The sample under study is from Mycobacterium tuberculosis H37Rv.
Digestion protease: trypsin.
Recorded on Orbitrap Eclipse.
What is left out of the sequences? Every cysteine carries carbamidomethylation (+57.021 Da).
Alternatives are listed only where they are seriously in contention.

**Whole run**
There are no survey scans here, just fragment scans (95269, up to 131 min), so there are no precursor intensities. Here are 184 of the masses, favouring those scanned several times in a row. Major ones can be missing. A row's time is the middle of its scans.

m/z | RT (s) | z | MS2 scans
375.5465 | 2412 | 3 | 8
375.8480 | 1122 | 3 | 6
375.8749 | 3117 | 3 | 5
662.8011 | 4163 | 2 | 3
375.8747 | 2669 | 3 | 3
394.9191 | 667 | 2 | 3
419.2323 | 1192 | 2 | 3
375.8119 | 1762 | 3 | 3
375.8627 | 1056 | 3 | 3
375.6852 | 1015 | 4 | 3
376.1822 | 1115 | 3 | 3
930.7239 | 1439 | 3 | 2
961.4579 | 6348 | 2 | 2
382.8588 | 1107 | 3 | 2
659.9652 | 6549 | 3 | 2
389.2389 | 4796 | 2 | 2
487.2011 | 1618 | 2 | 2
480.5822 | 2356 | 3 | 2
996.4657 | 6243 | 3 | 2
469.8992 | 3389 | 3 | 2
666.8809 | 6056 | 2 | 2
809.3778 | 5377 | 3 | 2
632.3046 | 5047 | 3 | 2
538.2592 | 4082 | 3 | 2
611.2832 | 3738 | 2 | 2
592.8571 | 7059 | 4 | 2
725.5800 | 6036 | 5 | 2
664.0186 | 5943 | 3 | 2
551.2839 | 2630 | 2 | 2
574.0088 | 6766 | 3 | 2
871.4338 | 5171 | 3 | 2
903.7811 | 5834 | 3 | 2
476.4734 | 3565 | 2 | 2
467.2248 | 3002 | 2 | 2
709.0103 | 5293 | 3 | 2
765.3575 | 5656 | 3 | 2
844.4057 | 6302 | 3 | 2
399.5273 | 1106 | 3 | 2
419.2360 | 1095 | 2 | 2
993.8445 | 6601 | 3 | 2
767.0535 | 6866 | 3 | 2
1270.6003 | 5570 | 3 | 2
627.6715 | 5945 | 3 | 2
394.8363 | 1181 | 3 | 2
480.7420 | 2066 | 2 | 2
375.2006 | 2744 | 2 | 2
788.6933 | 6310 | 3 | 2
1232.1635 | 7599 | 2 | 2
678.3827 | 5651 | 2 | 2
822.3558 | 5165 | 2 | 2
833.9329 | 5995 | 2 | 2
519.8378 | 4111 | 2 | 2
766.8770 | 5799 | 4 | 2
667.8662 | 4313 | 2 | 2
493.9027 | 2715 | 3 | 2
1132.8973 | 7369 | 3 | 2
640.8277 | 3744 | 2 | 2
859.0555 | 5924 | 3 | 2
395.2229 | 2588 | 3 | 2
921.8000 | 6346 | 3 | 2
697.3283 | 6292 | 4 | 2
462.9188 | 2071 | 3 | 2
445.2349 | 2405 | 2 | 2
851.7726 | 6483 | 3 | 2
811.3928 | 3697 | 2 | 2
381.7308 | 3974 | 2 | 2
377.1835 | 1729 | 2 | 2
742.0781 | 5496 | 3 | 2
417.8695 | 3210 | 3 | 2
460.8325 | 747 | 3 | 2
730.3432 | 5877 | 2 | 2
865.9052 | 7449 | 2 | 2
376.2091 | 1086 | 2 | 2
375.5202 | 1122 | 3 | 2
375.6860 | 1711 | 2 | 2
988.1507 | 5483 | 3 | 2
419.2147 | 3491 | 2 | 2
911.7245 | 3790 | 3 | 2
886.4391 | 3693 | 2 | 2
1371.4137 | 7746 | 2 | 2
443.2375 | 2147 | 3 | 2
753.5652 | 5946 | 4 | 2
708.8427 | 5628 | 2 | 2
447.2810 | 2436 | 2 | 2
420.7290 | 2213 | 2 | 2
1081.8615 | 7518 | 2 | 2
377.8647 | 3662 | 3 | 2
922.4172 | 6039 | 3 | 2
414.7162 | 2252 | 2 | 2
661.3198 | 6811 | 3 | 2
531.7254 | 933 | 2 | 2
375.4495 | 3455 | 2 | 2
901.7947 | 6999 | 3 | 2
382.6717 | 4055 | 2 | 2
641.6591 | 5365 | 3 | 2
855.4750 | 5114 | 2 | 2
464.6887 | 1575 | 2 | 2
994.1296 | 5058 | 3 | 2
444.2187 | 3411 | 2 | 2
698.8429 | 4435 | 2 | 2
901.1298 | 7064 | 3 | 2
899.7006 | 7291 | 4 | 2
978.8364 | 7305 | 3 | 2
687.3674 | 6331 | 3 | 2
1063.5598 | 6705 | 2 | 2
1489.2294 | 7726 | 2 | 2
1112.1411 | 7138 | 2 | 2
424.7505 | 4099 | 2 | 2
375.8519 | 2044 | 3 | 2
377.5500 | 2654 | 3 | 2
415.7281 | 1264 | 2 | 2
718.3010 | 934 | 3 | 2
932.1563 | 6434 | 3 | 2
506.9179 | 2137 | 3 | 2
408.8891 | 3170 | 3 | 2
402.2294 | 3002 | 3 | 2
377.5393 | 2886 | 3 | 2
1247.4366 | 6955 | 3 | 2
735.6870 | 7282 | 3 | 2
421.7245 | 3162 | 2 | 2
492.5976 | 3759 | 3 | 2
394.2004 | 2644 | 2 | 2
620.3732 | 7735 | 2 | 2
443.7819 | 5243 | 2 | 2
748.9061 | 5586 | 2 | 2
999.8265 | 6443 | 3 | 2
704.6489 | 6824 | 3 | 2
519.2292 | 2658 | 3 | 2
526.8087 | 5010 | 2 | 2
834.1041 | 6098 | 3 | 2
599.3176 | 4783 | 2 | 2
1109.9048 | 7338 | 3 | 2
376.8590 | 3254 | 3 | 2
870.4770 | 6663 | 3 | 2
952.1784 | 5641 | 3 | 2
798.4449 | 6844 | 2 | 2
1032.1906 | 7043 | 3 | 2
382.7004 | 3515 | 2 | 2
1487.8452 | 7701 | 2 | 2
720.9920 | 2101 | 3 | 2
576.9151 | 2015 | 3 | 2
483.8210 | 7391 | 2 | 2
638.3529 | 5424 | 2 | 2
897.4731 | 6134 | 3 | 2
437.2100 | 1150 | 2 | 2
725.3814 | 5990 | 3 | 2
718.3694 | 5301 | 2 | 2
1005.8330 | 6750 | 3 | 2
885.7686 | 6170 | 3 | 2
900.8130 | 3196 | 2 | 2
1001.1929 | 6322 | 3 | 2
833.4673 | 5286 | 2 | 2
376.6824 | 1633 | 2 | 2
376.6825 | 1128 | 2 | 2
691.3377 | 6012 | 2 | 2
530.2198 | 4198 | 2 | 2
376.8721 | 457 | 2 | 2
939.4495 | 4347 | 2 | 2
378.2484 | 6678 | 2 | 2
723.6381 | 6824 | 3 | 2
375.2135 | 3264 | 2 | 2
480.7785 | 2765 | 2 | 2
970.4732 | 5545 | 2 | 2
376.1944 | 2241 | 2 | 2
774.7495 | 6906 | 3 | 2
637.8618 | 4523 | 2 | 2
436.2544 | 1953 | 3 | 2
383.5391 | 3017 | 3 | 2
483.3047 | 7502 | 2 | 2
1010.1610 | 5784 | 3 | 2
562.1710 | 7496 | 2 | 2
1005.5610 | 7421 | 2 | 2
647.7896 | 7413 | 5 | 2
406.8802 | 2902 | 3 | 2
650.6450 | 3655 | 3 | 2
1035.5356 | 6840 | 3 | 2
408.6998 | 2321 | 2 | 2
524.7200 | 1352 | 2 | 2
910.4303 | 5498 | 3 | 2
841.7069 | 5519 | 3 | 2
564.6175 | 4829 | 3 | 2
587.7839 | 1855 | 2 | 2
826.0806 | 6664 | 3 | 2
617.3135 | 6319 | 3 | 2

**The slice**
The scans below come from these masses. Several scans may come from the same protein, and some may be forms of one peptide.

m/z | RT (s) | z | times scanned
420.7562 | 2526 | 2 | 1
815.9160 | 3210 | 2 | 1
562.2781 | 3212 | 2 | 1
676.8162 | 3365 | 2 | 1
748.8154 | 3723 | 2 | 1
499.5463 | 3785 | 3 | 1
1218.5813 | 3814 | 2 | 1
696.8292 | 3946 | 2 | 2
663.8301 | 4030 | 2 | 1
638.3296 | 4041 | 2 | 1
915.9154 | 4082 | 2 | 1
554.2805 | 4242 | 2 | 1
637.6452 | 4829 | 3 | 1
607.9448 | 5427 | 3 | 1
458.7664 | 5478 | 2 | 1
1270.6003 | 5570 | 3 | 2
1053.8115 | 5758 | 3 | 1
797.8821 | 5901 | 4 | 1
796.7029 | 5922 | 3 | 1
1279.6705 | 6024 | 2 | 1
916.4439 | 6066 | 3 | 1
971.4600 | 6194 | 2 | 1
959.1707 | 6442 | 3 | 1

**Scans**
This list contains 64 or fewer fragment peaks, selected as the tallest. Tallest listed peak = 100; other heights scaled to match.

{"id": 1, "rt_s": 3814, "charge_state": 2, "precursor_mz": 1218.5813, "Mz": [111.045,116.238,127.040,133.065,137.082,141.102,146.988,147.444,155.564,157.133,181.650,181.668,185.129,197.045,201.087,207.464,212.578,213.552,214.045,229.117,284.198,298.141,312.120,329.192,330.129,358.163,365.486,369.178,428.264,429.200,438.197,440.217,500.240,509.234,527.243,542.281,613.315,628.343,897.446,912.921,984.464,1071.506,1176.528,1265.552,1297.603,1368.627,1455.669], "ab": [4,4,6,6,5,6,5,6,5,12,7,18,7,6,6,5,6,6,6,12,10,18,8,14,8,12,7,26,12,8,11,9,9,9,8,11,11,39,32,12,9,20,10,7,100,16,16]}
Ion assignments: y13 1297.603 | y6 628.343 | y9 897.446 | EAPA internal 369.178 | y11 1071.506 | EAP internal 298.141 | y15 1455.669 | y14 1368.627 | y3 329.192 | y4 428.264 | VE internal 229.117 | a2 157.133 | VEE internal 358.163 | b6 613.315 | b5 542.281 | b3 284.198 | y10 984.464 | VEEA internal 429.200 | EEA-H2O internal 312.120 | PAEASA internal 527.243 | EEA internal 330.129 | b2 185.129 | EA internal 201.087
Candidate: AIVEEAPAEASAPESSPGDAEVGPR (prob. 0.99)
From: Probable multifunctional mycocerosic acid synthase membrane-associated Mas (mas, I6Y231)

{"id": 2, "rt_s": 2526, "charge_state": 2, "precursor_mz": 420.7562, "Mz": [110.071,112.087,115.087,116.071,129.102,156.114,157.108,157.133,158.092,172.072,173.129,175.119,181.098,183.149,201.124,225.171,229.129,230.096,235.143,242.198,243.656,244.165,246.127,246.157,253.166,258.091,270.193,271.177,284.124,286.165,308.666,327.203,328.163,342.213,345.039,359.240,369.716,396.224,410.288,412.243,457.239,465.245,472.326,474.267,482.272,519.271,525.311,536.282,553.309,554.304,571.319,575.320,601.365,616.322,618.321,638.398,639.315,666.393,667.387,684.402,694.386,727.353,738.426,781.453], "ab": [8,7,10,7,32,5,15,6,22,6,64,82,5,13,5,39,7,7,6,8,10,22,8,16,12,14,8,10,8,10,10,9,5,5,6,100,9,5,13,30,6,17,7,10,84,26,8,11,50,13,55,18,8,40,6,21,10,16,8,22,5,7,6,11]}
Ion assignments: y3 359.240 | b4 482.272 | y1 175.119 | y5 571.319 | b5 553.309 | prec-NH3^2+ 412.243 | y1-NH3 158.092 | y6 684.402 | a6 638.398 | b4-NH3 465.245 | b6 666.393 | y1-H2O 157.108 | b2-NH3 253.166 | b5-NH3 536.282 | y5^2+ 286.165 | y4 474.267 | y2-NH3 271.177 | PDA internal 284.124 | a5 525.311 | b2 270.193 | a2 242.198 | R-NH3 immonium 112.087 | y4-NH3 457.239 | y3-NH3 342.213
Candidate: RLPDALR (prob. 0.99)
From: Probable multifunctional mycocerosic acid synthase membrane-associated Mas (mas, I6Y231)

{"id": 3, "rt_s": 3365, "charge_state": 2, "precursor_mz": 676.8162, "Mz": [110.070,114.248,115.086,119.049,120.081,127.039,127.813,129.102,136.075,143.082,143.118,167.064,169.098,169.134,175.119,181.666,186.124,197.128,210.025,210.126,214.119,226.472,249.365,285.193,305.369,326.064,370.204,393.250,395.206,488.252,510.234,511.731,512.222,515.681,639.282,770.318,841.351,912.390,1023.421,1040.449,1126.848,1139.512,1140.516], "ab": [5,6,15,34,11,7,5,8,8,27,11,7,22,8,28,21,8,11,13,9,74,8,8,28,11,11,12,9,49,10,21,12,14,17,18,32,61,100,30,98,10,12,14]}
Ion assignments: y8 912.390 | y9 1040.449 | b3 214.119 | y7 841.351 | y3 395.206 | y6 770.318 | y9-NH3 1023.421 | y1 175.119 | b2 143.082 | y4 510.234 | y5 639.282 | a2 115.086 | y9-NH3^2+ 512.222 | y10 iso1 1140.516 | y10 1139.512 | y9-H2O^2+ 511.731 | Y immonium 136.075 | a3 186.124
Candidate: AAAVQAAMEDGYR (prob. 0.99)
From: Probable multifunctional mycocerosic acid synthase membrane-associated Mas (mas, I6Y231)

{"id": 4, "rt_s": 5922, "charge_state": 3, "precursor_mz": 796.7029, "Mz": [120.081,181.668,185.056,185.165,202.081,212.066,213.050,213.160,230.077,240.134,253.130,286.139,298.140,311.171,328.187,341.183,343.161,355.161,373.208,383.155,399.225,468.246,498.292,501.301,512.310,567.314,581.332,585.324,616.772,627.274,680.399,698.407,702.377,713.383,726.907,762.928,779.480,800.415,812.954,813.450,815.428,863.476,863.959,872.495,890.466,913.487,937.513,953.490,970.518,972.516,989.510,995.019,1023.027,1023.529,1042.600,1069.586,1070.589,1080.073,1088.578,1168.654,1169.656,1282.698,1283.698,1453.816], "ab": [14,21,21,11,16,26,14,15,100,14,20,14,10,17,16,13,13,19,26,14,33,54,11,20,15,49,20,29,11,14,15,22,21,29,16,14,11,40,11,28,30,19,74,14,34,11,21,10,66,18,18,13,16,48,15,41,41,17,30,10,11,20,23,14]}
Ion assignments: y16^2+ 863.959 | y9-NH3 970.518 | y15^2+ 815.428 | y6 702.377 | y2 253.130
Candidate: AAEDDCPPPGYDITALLQAHPH (prob. 0.55)
From: Probable multifunctional mycocerosic acid synthase membrane-associated Mas (mas, I6Y231), if the peptide is right

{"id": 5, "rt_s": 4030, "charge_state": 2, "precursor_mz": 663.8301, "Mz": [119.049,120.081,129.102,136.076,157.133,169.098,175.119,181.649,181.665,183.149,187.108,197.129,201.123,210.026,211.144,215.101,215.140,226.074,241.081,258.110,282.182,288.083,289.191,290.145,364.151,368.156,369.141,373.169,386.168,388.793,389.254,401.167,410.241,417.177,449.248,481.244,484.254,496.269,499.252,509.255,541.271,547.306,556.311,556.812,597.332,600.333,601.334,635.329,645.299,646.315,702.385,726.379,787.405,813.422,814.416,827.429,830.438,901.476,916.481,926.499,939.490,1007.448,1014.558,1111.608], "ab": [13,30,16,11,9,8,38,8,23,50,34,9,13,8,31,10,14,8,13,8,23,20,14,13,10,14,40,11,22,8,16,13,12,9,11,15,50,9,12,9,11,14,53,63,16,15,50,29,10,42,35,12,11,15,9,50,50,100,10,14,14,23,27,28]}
Ion assignments: y7 827.429 | y4 484.254 | y1 175.119 | y11^2+ 635.329 | b3 288.083 | y5 597.332 | y8 926.499 | b4 401.167 | y2 290.145 | y6 726.379
Candidate: GDDLVTEIPPDR (prob. 0.99)
From: Probable multifunctional mycocerosic acid synthase membrane-associated Mas (mas, I6Y231)
Likely co-fragmented peptide: DVPLAQTPDTLR [z=2] - b2 215.101 | y3 389.254 | y5 601.334 | y6 702.385 | y7 830.438 | y8 901.476 | y9 1014.558 | y10 1111.608

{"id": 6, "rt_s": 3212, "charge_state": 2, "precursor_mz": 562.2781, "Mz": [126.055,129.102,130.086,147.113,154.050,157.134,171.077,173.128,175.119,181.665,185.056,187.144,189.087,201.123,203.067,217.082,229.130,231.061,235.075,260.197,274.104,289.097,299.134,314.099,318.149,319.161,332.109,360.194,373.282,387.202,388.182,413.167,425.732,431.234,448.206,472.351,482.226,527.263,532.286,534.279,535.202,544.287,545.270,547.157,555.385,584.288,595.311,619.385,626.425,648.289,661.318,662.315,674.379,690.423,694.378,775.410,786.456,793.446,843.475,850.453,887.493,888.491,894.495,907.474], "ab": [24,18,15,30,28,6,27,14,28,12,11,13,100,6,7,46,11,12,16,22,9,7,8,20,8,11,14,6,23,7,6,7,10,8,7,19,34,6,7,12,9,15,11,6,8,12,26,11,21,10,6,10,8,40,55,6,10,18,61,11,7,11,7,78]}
Ion assignments: a2 189.087 | y8 907.474 | y8-CH4SO 843.475 | b2 217.082 | y6 690.423 | y1 147.113 | y3 373.282 | y2 260.197 | y6-CH4SO 626.425 | y4 472.351 | y1-H2O 129.102 | y1-NH3 130.086 | y7 850.453 | y5 619.385 | y7^2+ 425.732 | y7-CH4SO 786.456 | b3 274.104 | AM(+15.99)V internal 318.149 | y5-CH4SO 555.385 | AM(+15.99)VL internal 431.234 | GCA internal 289.097 | M(+15.99)VL internal 360.194
Candidate: SEGCAM(+15.99)VLLK (prob. 0.99)
From: Probable multifunctional mycocerosic acid synthase membrane-associated Mas (mas, I6Y231)
Likely co-fragmented peptide: DDTVVIYGDK [z=2] - b2 231.061 | y3 319.161 | b3 332.109 | y4 482.226 | y5 595.311 | y6 694.378 | y7 793.446 | y8 894.495

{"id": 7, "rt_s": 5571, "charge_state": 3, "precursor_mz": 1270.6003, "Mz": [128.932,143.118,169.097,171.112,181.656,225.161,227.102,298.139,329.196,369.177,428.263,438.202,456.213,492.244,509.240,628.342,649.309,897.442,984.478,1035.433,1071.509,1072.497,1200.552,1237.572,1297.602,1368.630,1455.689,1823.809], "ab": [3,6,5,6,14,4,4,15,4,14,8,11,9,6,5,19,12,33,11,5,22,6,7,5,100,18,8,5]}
Relative to scan 1, the neutral mass is about 1373.63 Da heavier. Shared peaks include scan 1's y4, y6, y9, y10, y11, y13, y14 and y15.
Ion assignments: y13 1297.602 | y9 897.442 | y11 1071.509 | y6 628.342 | y14 1368.630 | EAP internal 298.139 | EAPA internal 369.177 | y13^2+ 649.309 | y10 984.478 | PAEAS internal 456.213 | y15 1455.689 | y4 428.263 | y12 1200.552 | b2 171.112 | a2 143.118 | b13 1237.572 | AP internal 169.097 | y19 1823.809 | y3 329.196 | PE internal 227.102
Candidate: VAVSSFGMSGTNVHAIVEEAPAEASAPESSPGDAEVGPR (prob. 0.90)
From: Probable multifunctional mycocerosic acid synthase membrane-associated Mas (mas, I6Y231)

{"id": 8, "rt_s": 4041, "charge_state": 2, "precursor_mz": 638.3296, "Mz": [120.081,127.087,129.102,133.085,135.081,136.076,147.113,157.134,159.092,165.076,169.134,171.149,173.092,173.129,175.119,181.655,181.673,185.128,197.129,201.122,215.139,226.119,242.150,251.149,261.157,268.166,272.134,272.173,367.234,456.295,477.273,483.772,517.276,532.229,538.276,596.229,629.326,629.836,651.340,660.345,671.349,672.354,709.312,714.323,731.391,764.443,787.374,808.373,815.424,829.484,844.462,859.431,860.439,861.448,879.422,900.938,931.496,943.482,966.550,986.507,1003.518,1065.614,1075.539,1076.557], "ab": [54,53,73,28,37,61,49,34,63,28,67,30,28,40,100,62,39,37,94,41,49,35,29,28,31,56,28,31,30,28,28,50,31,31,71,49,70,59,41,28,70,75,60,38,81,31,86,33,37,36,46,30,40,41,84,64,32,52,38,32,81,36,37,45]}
Ion assignments: y1 175.119 | y8 879.422 | y10^2+ 538.276 | prec-H2O^2+ 629.326 | y6 709.312 | y5 596.229 | b2 201.122 | a2 173.129 | y8-CH4SO 815.424 | y10 1075.539 | y7 808.373 | y5-CH4SO 532.229
Candidate: VTPVAVIGM(+15.99)GCR (prob. 0.99)
From: Probable multifunctional mycocerosic acid synthase membrane-associated Mas (mas, I6Y231)

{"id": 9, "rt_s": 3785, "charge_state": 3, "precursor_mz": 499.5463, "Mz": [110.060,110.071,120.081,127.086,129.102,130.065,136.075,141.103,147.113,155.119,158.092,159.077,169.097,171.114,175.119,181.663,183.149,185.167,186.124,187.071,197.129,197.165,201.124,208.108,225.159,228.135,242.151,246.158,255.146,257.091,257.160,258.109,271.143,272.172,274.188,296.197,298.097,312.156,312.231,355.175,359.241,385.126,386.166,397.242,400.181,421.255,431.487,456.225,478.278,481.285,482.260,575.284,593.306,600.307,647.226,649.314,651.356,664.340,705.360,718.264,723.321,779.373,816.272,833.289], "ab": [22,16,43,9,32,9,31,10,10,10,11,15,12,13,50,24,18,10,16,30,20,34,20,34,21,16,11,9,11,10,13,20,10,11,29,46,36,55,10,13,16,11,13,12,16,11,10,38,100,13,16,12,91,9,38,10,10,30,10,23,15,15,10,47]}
Ion assignments: y4 478.278 | y5 593.306 | y1 175.119 | b7 833.289 | F immonium 120.081 | b5 647.226 | b2 298.097 | y6 664.340 | DA internal 187.071 | y2 274.188 | b6 718.264 | ADA internal 258.109 | H immonium 110.071 | y7 779.373 | DA-CO internal 159.077 | y2-NH3 257.160 | y3 421.255 | b3 385.126 | y1-NH3 158.092
Candidate: CHSFDADADGFVR (prob. 0.99)
From: Probable multifunctional mycocerosic acid synthase membrane-associated Mas (mas, I6Y231)

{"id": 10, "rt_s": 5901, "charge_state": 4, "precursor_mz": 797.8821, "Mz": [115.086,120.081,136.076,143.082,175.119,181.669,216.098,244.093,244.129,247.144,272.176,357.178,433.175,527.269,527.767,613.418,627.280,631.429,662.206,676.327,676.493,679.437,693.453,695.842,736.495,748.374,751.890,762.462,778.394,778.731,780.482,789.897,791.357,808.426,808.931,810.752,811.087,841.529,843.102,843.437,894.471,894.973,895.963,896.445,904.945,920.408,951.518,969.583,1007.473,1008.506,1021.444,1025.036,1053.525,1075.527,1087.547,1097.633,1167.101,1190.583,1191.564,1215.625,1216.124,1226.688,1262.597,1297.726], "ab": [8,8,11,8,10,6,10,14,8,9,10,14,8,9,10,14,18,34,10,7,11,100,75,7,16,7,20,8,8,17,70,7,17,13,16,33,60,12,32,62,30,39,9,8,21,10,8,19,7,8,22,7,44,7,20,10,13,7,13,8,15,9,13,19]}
Ion assignments: y24^3+ iso1 843.437 | y23^3+ iso1 811.087 | y10 1053.525 | y17^2+ iso1 894.973 | y23^3+ 810.752 | y24^3+ 843.102 | y17^2+ 894.471 | y14^2+ 751.890 | PPPGYD internal 627.280 | y22^3+ iso1 778.731 | y15^2+ iso1 808.931 | y23^2+ iso1 1216.124 | y22^2+ 1167.101 | y15^2+ 808.426 | Y immonium 136.076 | y1 175.119 | y10^2+ iso1 527.767 | b6 662.206 | y10^2+ 527.269 | y22^3+ 778.394 | a3 244.129 | y23^2+ 1215.625 | a2 115.086 | b2 143.082 | y25^3+ 896.445 | PGYD internal 433.175 | y7 748.374 | y11 1190.583
Candidate: AAEDDCPPPGYDITALLQAHPHAVNGTAMR (prob. 0.90)
From: Probable multifunctional mycocerosic acid synthase membrane-associated Mas (mas, I6Y231)

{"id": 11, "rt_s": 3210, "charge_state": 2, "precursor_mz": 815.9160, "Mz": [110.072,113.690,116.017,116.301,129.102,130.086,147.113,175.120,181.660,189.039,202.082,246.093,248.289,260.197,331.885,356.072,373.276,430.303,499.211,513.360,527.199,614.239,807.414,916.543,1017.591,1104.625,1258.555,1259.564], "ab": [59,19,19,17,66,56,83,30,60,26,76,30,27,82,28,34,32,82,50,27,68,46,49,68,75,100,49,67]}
Ion assignments: y12 1104.625 | y1 147.113 | y2 260.197 | y4 430.303 | b2 202.082 | y11 1017.591 | y10 916.543 | b5 527.199 | b14 iso1 1259.564 | y1-H2O 129.102 | H immonium 110.072 | y1-NH3 130.086 | a5 499.211 | b14 1258.555 | b6 614.239 | y3 373.276 | NM internal 246.093
Candidate: SNMGHSTASAGTVGLIK (prob. 0.99)
From: Probable multifunctional mycocerosic acid synthase membrane-associated Mas (mas, I6Y231)

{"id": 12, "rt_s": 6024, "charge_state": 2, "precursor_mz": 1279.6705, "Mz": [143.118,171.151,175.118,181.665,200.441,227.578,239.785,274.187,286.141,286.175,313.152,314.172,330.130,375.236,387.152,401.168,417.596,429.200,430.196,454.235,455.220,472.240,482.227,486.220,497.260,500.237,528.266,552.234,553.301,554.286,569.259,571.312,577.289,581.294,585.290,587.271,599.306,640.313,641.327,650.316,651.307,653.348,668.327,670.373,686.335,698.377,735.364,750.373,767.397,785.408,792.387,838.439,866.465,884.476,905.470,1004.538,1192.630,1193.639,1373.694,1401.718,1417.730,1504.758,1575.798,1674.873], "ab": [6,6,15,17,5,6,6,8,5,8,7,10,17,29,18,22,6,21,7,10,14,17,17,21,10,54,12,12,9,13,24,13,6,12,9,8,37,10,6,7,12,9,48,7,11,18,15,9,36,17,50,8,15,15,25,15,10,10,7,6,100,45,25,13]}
Ion assignments: y14 1417.730 | b5 500.237 | y8 792.387 | y15 1504.758 | b6 599.306 | b8-H2O 767.397 | y3 375.236 | y16 1575.798 | y9 905.470 | b4 401.168 | DDVV internal 429.200 | b7 698.377 | b5-H2O 482.227 | DDV internal 330.130 | b8 785.408 | a5 472.240 | b9-H2O 866.465 | y7 735.364 | b9 884.476 | y10 1004.538 | y1 175.118 | a6 571.312 | y17 1674.873 | b6-H2O 581.294 | y12 iso1 1193.639 | DVV internal 314.172 | y12 1192.630 | y2 274.187 | VVS internal 286.175 | SPQ internal 313.152 | a2 143.118 | y5 577.289 | b3 286.141
Candidate: GIDDVVVSVVASPQSTVIGGTSDTVR (prob. 0.99)
From: Probable multifunctional mycocerosic acid synthase membrane-associated Mas (mas, I6Y231)

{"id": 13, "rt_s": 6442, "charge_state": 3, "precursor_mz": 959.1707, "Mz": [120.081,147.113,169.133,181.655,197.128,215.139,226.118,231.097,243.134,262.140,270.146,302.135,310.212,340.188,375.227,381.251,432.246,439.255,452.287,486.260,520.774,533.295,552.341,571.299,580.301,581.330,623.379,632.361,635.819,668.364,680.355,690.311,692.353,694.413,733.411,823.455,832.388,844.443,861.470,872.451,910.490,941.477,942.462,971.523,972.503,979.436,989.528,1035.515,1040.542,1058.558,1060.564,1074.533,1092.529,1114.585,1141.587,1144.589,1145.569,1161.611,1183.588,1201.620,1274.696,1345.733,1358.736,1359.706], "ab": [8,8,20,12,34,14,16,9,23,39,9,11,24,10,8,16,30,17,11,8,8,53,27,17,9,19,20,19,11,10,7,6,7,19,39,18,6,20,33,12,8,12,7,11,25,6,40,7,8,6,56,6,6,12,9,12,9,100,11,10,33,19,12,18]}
Ion assignments: y11 1161.611 | y10 1060.564 | y5 533.295 | y9 989.528 | y7 733.411 | y2 262.140 | PV internal 197.128 | y12 1274.696 | y8 861.470 | y4 432.246 | b5 552.341 | y9-NH3 972.503 | PVI internal 310.212 | b2 243.134 | y8-NH3 844.443 | b6 623.379 | PV-CO internal 169.133 | y6 632.361 | PVIAAE internal 581.330 | y13 1345.733 | b7 694.413 | b8 823.455 | b4 439.255 | PVIA internal 381.251 | a2 215.139 | b11 1114.585 | y11-NH3 1144.589 | TEA internal 302.135 | PVIAA internal 452.287 | y9-H2O 971.523 | b12 1201.620 | b3 340.188 | TE internal 231.097 | b9 910.490 | y9-H2O^2+ 486.260 | y1 147.113 | y3 375.227 | F immonium 120.081
Candidate: LEPVIAAESGFSVTEAITAQQTVTGIDK (prob. 0.99)
From: Probable multifunctional mycocerosic acid synthase membrane-associated Mas (mas, I6Y231)

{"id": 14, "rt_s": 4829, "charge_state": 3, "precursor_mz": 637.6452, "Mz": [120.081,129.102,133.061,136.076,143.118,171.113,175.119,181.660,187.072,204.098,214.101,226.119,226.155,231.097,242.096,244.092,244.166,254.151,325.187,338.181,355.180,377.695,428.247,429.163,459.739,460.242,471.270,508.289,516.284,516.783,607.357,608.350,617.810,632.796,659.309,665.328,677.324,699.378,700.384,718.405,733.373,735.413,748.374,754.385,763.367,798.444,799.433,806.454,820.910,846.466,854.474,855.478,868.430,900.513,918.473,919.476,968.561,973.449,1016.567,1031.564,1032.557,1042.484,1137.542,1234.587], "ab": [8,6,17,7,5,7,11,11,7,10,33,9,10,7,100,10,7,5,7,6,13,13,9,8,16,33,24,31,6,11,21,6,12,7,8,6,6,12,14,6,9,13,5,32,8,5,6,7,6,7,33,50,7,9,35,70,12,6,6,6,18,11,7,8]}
Ion assignments: y4 508.289 | y5 607.357 | y6 735.413 | y11^2+ 617.810 | y1 175.119 | b6-H2O 659.309 | y11 1234.587 | Y immonium 136.076 | y7 806.454 | y10 1137.542 | b2 231.097 | y2 338.181 | b6 677.324
Candidate: TETLTMPSEDAQVAVYR (prob. 0.99)
From: Probable multifunctional mycocerosic acid synthase membrane-associated Mas (mas, I6Y231)

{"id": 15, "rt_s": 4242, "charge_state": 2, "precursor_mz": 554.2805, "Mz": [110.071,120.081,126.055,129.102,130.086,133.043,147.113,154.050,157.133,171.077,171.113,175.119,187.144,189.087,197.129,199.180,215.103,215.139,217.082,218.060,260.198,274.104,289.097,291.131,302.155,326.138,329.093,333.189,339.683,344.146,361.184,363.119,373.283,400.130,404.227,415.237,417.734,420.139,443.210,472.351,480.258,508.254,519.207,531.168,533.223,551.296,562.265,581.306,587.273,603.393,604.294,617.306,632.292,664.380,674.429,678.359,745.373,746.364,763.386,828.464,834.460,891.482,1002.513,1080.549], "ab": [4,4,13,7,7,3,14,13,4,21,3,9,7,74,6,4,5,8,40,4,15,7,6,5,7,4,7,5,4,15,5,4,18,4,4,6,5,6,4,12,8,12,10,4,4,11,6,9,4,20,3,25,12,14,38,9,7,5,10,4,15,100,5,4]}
Relative to scan 6, the neutral mass is about 16.00 Da lighter. Shared peaks include scan 6's b2, b3, y1, y2, y3 and y4. Shifted by that mass, divided by the ion's charge: that scan's y5 to 603.393, y6 to 674.429, y7 to 834.460, y7^2+ to 417.734, y8 to 891.482.
Ion assignments: y8 891.482 | a2 189.087 | b2 217.082 | y6 674.429 | y5 603.393 | y3 373.283 | y2 260.198 | y7 834.460 | y1 147.113 | y4 472.351 | y1-H2O 129.102 | y1-NH3 130.086 | b3 274.104 | AMV internal 302.155 | AMVL internal 415.237 | GCA internal 289.097 | GCAM internal 420.139 | y7^2+ 417.734 | y9-H2O 1002.513 | GC internal 218.060 | CAM internal 363.119 | C(cam) immonium 133.043
Candidate: SEGCAMVLLK (prob. 0.99)
From: Probable multifunctional mycocerosic acid synthase membrane-associated Mas (mas, I6Y231)
Likely co-fragmented peptide: VDEVLFATGR [z=2] - y1 175.119 | b2 215.103 | y3 333.189 | b3 344.146 | y4 404.227 | y5 551.296 | y6 664.380

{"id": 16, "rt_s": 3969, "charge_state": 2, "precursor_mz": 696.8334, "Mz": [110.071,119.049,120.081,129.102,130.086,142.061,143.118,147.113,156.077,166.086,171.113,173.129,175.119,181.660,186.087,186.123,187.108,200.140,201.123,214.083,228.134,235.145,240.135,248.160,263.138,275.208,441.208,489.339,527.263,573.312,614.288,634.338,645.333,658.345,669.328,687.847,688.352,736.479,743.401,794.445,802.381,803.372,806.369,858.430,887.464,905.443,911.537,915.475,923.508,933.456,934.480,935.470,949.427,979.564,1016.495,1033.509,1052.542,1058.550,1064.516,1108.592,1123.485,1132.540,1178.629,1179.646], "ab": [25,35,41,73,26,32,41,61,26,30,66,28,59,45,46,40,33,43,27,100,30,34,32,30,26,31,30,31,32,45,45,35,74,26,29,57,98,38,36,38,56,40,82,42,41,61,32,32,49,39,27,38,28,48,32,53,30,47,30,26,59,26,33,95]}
Ion assignments: b2 171.113 | y11 1123.485 | y6 614.288 | b6-H2O 573.312 | F immonium 120.081 | a2 143.118 | y5 527.263 | y9 949.427 | y1 156.077 | H immonium 110.071
Candidate: VAVSSFGMSGTNVH (prob. 0.85)
From: Probable multifunctional mycocerosic acid synthase membrane-associated Mas (mas, I6Y231)

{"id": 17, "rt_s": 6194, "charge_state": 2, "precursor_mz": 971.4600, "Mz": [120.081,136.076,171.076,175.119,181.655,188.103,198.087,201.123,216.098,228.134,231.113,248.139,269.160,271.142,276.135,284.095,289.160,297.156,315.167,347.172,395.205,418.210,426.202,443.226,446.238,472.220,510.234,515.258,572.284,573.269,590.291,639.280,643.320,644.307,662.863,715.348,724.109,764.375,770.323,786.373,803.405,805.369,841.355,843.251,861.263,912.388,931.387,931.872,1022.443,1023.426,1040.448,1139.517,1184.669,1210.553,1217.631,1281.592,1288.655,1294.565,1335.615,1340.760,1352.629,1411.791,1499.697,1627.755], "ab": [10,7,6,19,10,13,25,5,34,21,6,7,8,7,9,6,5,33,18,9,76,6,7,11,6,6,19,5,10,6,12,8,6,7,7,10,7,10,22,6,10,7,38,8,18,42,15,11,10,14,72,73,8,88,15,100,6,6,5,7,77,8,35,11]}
Against scan 3, this peptide measures about 589.29 Da heavier. Recurring here: that scan's y1, y3, y4, y5, y7, y8, y9 and y10. Moved by the same mass: scan 3's b3 to 803.405 (b8 here).
Ion assignments: y12 1281.592 | y11 1210.553 | y13 1352.629 | y3 395.205 | y10 1139.517 | y9 1040.448 | y8 912.388 | y7 841.355 | y14 1499.697 | b2 216.098 | b3-H2O 297.156 | b2-H2O 198.087 | VQ internal 228.134 | y4 510.234 | y1 175.119 | b3 315.167 | y9-NH3 1023.426 | a2 188.103 | b5 590.291 | y15 1627.755 | b4 443.226 | b8 803.405 | b7-NH3 715.348 | b5-H2O 572.284 | y9-H2O 1022.443 | F immonium 120.081 | QF internal 276.135 | QFA internal 347.172 | y5 639.280 | b6-NH3 644.307 | Y immonium 136.076 | b4-NH3 426.202 | QF-CO internal 248.139 | QAA internal 271.142 | y15-H2O^2+ 805.369 | b6-H2O 643.320 | b8-NH3 786.373 | VQFA internal 446.238 | QFAA internal 418.210 | b5-NH3 573.269 | TV internal 201.123
Candidate: NTVQFAAAVQAAMEDGYR (prob. 0.99)
From: Probable multifunctional mycocerosic acid synthase membrane-associated Mas (mas, I6Y231)

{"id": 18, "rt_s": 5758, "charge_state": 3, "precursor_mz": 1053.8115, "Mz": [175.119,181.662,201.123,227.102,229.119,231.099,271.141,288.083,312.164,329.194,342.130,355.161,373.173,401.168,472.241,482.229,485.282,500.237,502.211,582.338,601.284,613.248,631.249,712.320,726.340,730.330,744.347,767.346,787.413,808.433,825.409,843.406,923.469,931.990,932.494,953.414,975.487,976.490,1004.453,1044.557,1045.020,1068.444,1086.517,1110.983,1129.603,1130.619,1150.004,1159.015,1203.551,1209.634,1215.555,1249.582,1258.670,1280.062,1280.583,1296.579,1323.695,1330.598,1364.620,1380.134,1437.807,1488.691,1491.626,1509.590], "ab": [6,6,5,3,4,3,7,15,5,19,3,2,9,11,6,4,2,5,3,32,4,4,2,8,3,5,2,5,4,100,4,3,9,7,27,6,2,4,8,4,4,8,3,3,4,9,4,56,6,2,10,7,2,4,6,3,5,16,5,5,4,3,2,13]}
Compared with scan 5, this peptide measures about 1832.77 Da heavier. Recurring here: scan 5's b3, b4 and y1.
Ion assignments: y8 808.433 | y20^2+ 1159.015 | y6 582.338 | y3 329.194 | y23^2+ 1330.598 | b3 288.083 | b4 401.168 | y21^2+ 1215.555 | a4 373.173 | y9 923.469 | b7-H2O 712.320 | y17^2+ 1004.453 | y11 1249.582 | a5 472.241 | y1 175.119 | b5 500.237 | VT internal 201.123 | y12 1364.620 | b7 730.330 | PPDRWD internal 767.346 | y3-NH3 312.164 | y24^2+ 1380.134 | b8-H2O 825.409 | y20-H2O^2+ 1150.004 | b5-H2O 482.229 | b6 601.284 | y22^2+ 1280.062 | DL internal 229.119 | PE internal 227.102 | DPE internal 342.130 | b8 843.406 | TE internal 231.099 | y10 1086.517 | y5 485.282
Candidate: GDDLVTEIPPDRWDADDYYDPEPGVPGR (prob. 0.99)
From: Probable multifunctional mycocerosic acid synthase membrane-associated Mas (mas, I6Y231)

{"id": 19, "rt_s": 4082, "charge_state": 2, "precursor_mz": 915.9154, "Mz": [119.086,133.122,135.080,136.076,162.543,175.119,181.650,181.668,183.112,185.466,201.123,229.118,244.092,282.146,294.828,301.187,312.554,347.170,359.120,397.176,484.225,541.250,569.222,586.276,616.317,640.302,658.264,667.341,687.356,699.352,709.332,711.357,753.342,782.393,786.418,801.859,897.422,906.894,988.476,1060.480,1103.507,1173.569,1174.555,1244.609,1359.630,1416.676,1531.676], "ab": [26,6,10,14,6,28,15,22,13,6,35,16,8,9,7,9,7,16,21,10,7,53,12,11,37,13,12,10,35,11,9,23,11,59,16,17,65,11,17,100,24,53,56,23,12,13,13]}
Ion assignments: y10 1060.480 | y9 897.422 | y8 782.393 | y5 541.250 | y11 1173.569 | a2 201.123 | y1 175.119 | y7 711.357 | y12 1244.609 | ADGD internal 359.120 | y16^2+ 801.859 | y3 347.170 | b2 229.118 | Y immonium 136.076 | y15 1531.676 | y14 1416.676 | b7 658.264 | y13 1359.630 | b6-H2O 569.222 | prec-H2O^2+ 906.894 | b8-H2O 753.342 | b4-H2O 397.176 | b3-H2O 282.146 | ADG internal 244.092 | y4 484.225
Candidate: EVADGDALYDAAVGHGDR (prob. 0.99)
From: Probable multifunctional mycocerosic acid synthase membrane-associated Mas (mas, I6Y231)

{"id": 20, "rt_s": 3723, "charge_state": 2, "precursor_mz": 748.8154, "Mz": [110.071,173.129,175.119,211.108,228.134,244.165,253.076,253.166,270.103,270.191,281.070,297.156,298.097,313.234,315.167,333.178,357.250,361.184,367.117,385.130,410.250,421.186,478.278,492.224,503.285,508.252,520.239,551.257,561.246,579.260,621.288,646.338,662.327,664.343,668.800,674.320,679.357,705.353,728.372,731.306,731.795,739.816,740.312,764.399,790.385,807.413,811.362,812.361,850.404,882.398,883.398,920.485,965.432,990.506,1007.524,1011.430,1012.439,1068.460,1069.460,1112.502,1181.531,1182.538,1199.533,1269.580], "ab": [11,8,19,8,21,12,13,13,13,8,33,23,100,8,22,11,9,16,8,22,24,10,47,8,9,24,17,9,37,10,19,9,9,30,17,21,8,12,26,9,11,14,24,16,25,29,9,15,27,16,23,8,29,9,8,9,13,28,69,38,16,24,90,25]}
Same neutral mass as scan 9, at another charge. Recurring here: that scan's b2, b3, y1, y4 and y6.
Ion assignments: b2 298.097 | y11 1199.533 | y4 478.278 | y10 1112.502 | y6 664.343 | y9 965.432 | y8 850.404 | prec-H2O^2+ iso1 740.312 | b3 385.130 | y1 175.119 | y12^2+ 668.800 | y11-H2O 1181.531 | prec-H2O^2+ 739.816 | a2 270.103 | H immonium 110.071 | b3-H2O 367.117
Candidate: CHSFDADADGFVR (prob. 0.99)
From: Probable multifunctional mycocerosic acid synthase membrane-associated Mas (mas, I6Y231)

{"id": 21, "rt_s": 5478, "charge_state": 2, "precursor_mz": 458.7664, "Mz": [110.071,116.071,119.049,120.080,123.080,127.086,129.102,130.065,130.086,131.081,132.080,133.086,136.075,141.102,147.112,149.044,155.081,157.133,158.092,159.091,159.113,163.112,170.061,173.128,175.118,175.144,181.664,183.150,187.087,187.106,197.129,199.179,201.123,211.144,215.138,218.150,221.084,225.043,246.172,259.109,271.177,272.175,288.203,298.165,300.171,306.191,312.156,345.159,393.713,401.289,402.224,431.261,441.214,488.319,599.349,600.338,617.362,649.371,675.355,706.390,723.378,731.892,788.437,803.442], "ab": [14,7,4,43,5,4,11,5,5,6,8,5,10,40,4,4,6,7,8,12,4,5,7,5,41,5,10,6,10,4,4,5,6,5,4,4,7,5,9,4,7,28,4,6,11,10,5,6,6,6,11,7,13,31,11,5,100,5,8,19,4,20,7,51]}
Ion assignments: y5 617.362 | y6 803.442 | y1 175.118 | y4 488.319 | a2 272.175 | W immonium 159.091 | y6^2+ 402.224 | y5-H2O 599.349 | b2 300.171 | y1-NH3 158.092 | y2-NH3 271.177 | y6-NH3^2+ 393.713 | y3 401.289 | SL internal 201.123 | y5-NH3 600.338 | SL-CO internal 173.128 | y2 288.203
Candidate: LWESLLR (prob. 0.99)
From: Probable multifunctional mycocerosic acid synthase membrane-associated Mas (mas, I6Y231)

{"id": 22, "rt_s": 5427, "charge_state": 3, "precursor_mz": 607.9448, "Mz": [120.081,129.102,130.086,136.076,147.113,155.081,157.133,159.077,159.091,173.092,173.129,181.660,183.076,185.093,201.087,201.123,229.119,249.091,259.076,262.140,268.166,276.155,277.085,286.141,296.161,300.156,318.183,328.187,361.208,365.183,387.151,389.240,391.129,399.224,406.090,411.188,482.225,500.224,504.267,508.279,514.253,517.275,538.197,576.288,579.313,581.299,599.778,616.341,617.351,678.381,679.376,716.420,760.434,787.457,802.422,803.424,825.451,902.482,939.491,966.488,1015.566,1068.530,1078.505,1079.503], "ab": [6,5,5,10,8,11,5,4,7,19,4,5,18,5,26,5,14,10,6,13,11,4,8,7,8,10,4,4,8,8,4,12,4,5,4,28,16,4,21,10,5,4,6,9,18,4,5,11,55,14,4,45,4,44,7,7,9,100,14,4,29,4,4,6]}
Ion assignments: y5 616.341 | Y immonium 136.076 | y5-NH3^2+ 300.156 | W immonium 159.091 | y6 802.422 | y4 517.275
Candidate: EQPVCDGAYWVDNLR (prob. 0.60)
From: Probable multifunctional mycocerosic acid synthase membrane-associated Mas (mas, I6Y231), if the peptide is right
Likely co-fragmented peptide: EAIDAVLDLEK [z=2] - y1 147.113 | b2 201.087 | y2 276.155 | y3 389.240 | y4 504.267 | y5 617.351 | y6 716.420 | y7 787.457 | y8 902.482 | y9 1015.566

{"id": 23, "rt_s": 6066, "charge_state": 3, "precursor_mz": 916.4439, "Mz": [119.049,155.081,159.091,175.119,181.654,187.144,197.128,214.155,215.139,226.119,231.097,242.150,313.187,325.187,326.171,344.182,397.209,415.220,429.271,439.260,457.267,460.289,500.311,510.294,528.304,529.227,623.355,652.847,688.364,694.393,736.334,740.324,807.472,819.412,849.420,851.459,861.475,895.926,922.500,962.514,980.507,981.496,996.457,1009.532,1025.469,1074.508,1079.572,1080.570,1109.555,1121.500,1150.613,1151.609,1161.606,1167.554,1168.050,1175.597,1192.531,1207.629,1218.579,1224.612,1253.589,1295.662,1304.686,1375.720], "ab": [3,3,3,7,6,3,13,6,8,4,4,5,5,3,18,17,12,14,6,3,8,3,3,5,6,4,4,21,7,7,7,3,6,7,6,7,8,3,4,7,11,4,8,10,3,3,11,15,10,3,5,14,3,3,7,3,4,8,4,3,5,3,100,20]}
Ion assignments: y10 1080.570 | y11 1151.609 | b4-NH3 397.209 | y9 1009.532 | y20^2+ iso1 1168.050 | y6 694.393 | y1 175.119 | a2 214.155 | y7 807.472 | y22^2+ 1253.589 | b2 242.150 | b3 313.187 | y5 623.355 | y8 922.500 | y20^2+ 1167.554 | y16^2+ 895.926 | y19^2+ 1074.508 | y4 460.289 | b12-H2O^2+ 740.324 | W immonium 159.091
Candidate: QLATWVEEHQDCVAASDLAYTLAR (prob. 0.99)
From: Probable multifunctional mycocerosic acid synthase membrane-associated Mas (mas, I6Y231)
Likely co-fragmented peptide: LTEIAPGAVETEFSLVR [z=2] - b2 215.139 | b3 344.182 | b4 457.267 | b5 528.304 | y7 851.459 | y8 980.507 | y9 1079.572 | y10 1150.613 | y11 1207.629 | y12 1304.686 | y13 1375.720

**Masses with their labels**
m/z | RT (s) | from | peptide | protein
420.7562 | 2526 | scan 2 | RLPDALR | mas
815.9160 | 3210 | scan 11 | SNMGHSTASAGTVGLIK | mas
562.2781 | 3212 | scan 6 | SEGCAM(+15.99)VLLK | mas
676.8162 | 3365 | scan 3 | AAAVQAAMEDGYR | mas
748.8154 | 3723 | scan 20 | CHSFDADADGFVR | mas
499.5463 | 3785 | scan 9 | CHSFDADADGFVR | mas
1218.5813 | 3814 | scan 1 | AIVEEAPAEASAPESSPGDAEVGPR | mas
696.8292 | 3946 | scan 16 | VAVSSFGMSGTNVH | mas
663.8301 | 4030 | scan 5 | GDDLVTEIPPDR | mas
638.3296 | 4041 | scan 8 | VTPVAVIGM(+15.99)GCR | mas
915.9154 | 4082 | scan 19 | EVADGDALYDAAVGHGDR | mas
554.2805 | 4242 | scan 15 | SEGCAMVLLK | mas
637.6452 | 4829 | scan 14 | TETLTMPSEDAQVAVYR | mas
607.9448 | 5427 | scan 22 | EQPVCDGAYWVDNLR (uncertain) | mas, if the peptide is right
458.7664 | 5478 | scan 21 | LWESLLR | mas
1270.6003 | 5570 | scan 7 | VAVSSFGMSGTNVHAIVEEAPAEASAPESSPGDAEVGPR | mas
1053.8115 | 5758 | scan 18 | GDDLVTEIPPDRWDADDYYDPEPGVPGR | mas
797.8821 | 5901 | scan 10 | AAEDDCPPPGYDITALLQAHPHAVNGTAMR | mas
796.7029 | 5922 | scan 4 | AAEDDCPPPGYDITALLQAHPH (uncertain) | mas, if the peptide is right
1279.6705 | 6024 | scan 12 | GIDDVVVSVVASPQSTVIGGTSDTVR | mas
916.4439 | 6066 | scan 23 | QLATWVEEHQDCVAASDLAYTLAR | mas
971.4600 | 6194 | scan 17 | NTVQFAAAVQAAMEDGYR | mas
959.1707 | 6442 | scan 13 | LEPVIAAESGFSVTEAITAQQTVTGIDK | mas

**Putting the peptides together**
- Scans 1, 2, 3, 5, 6, 7, 8, 9, 10, 11, 12, 13, 14, 15, 16, 17, 18, 19, 20, 21 and 23: 19 peptides of Probable multifunctional mycocerosic acid synthase membrane-associated Mas (mas, I6Y231). These scans cover residues 5-16, 27-61, 228-257, 277-293, 344-360, 410-448, 466-489, 514-531, 565-592, 679-704, 779-796 and 1011-1040 of its 2111 residues. Scans 4 and 22 may belong here too.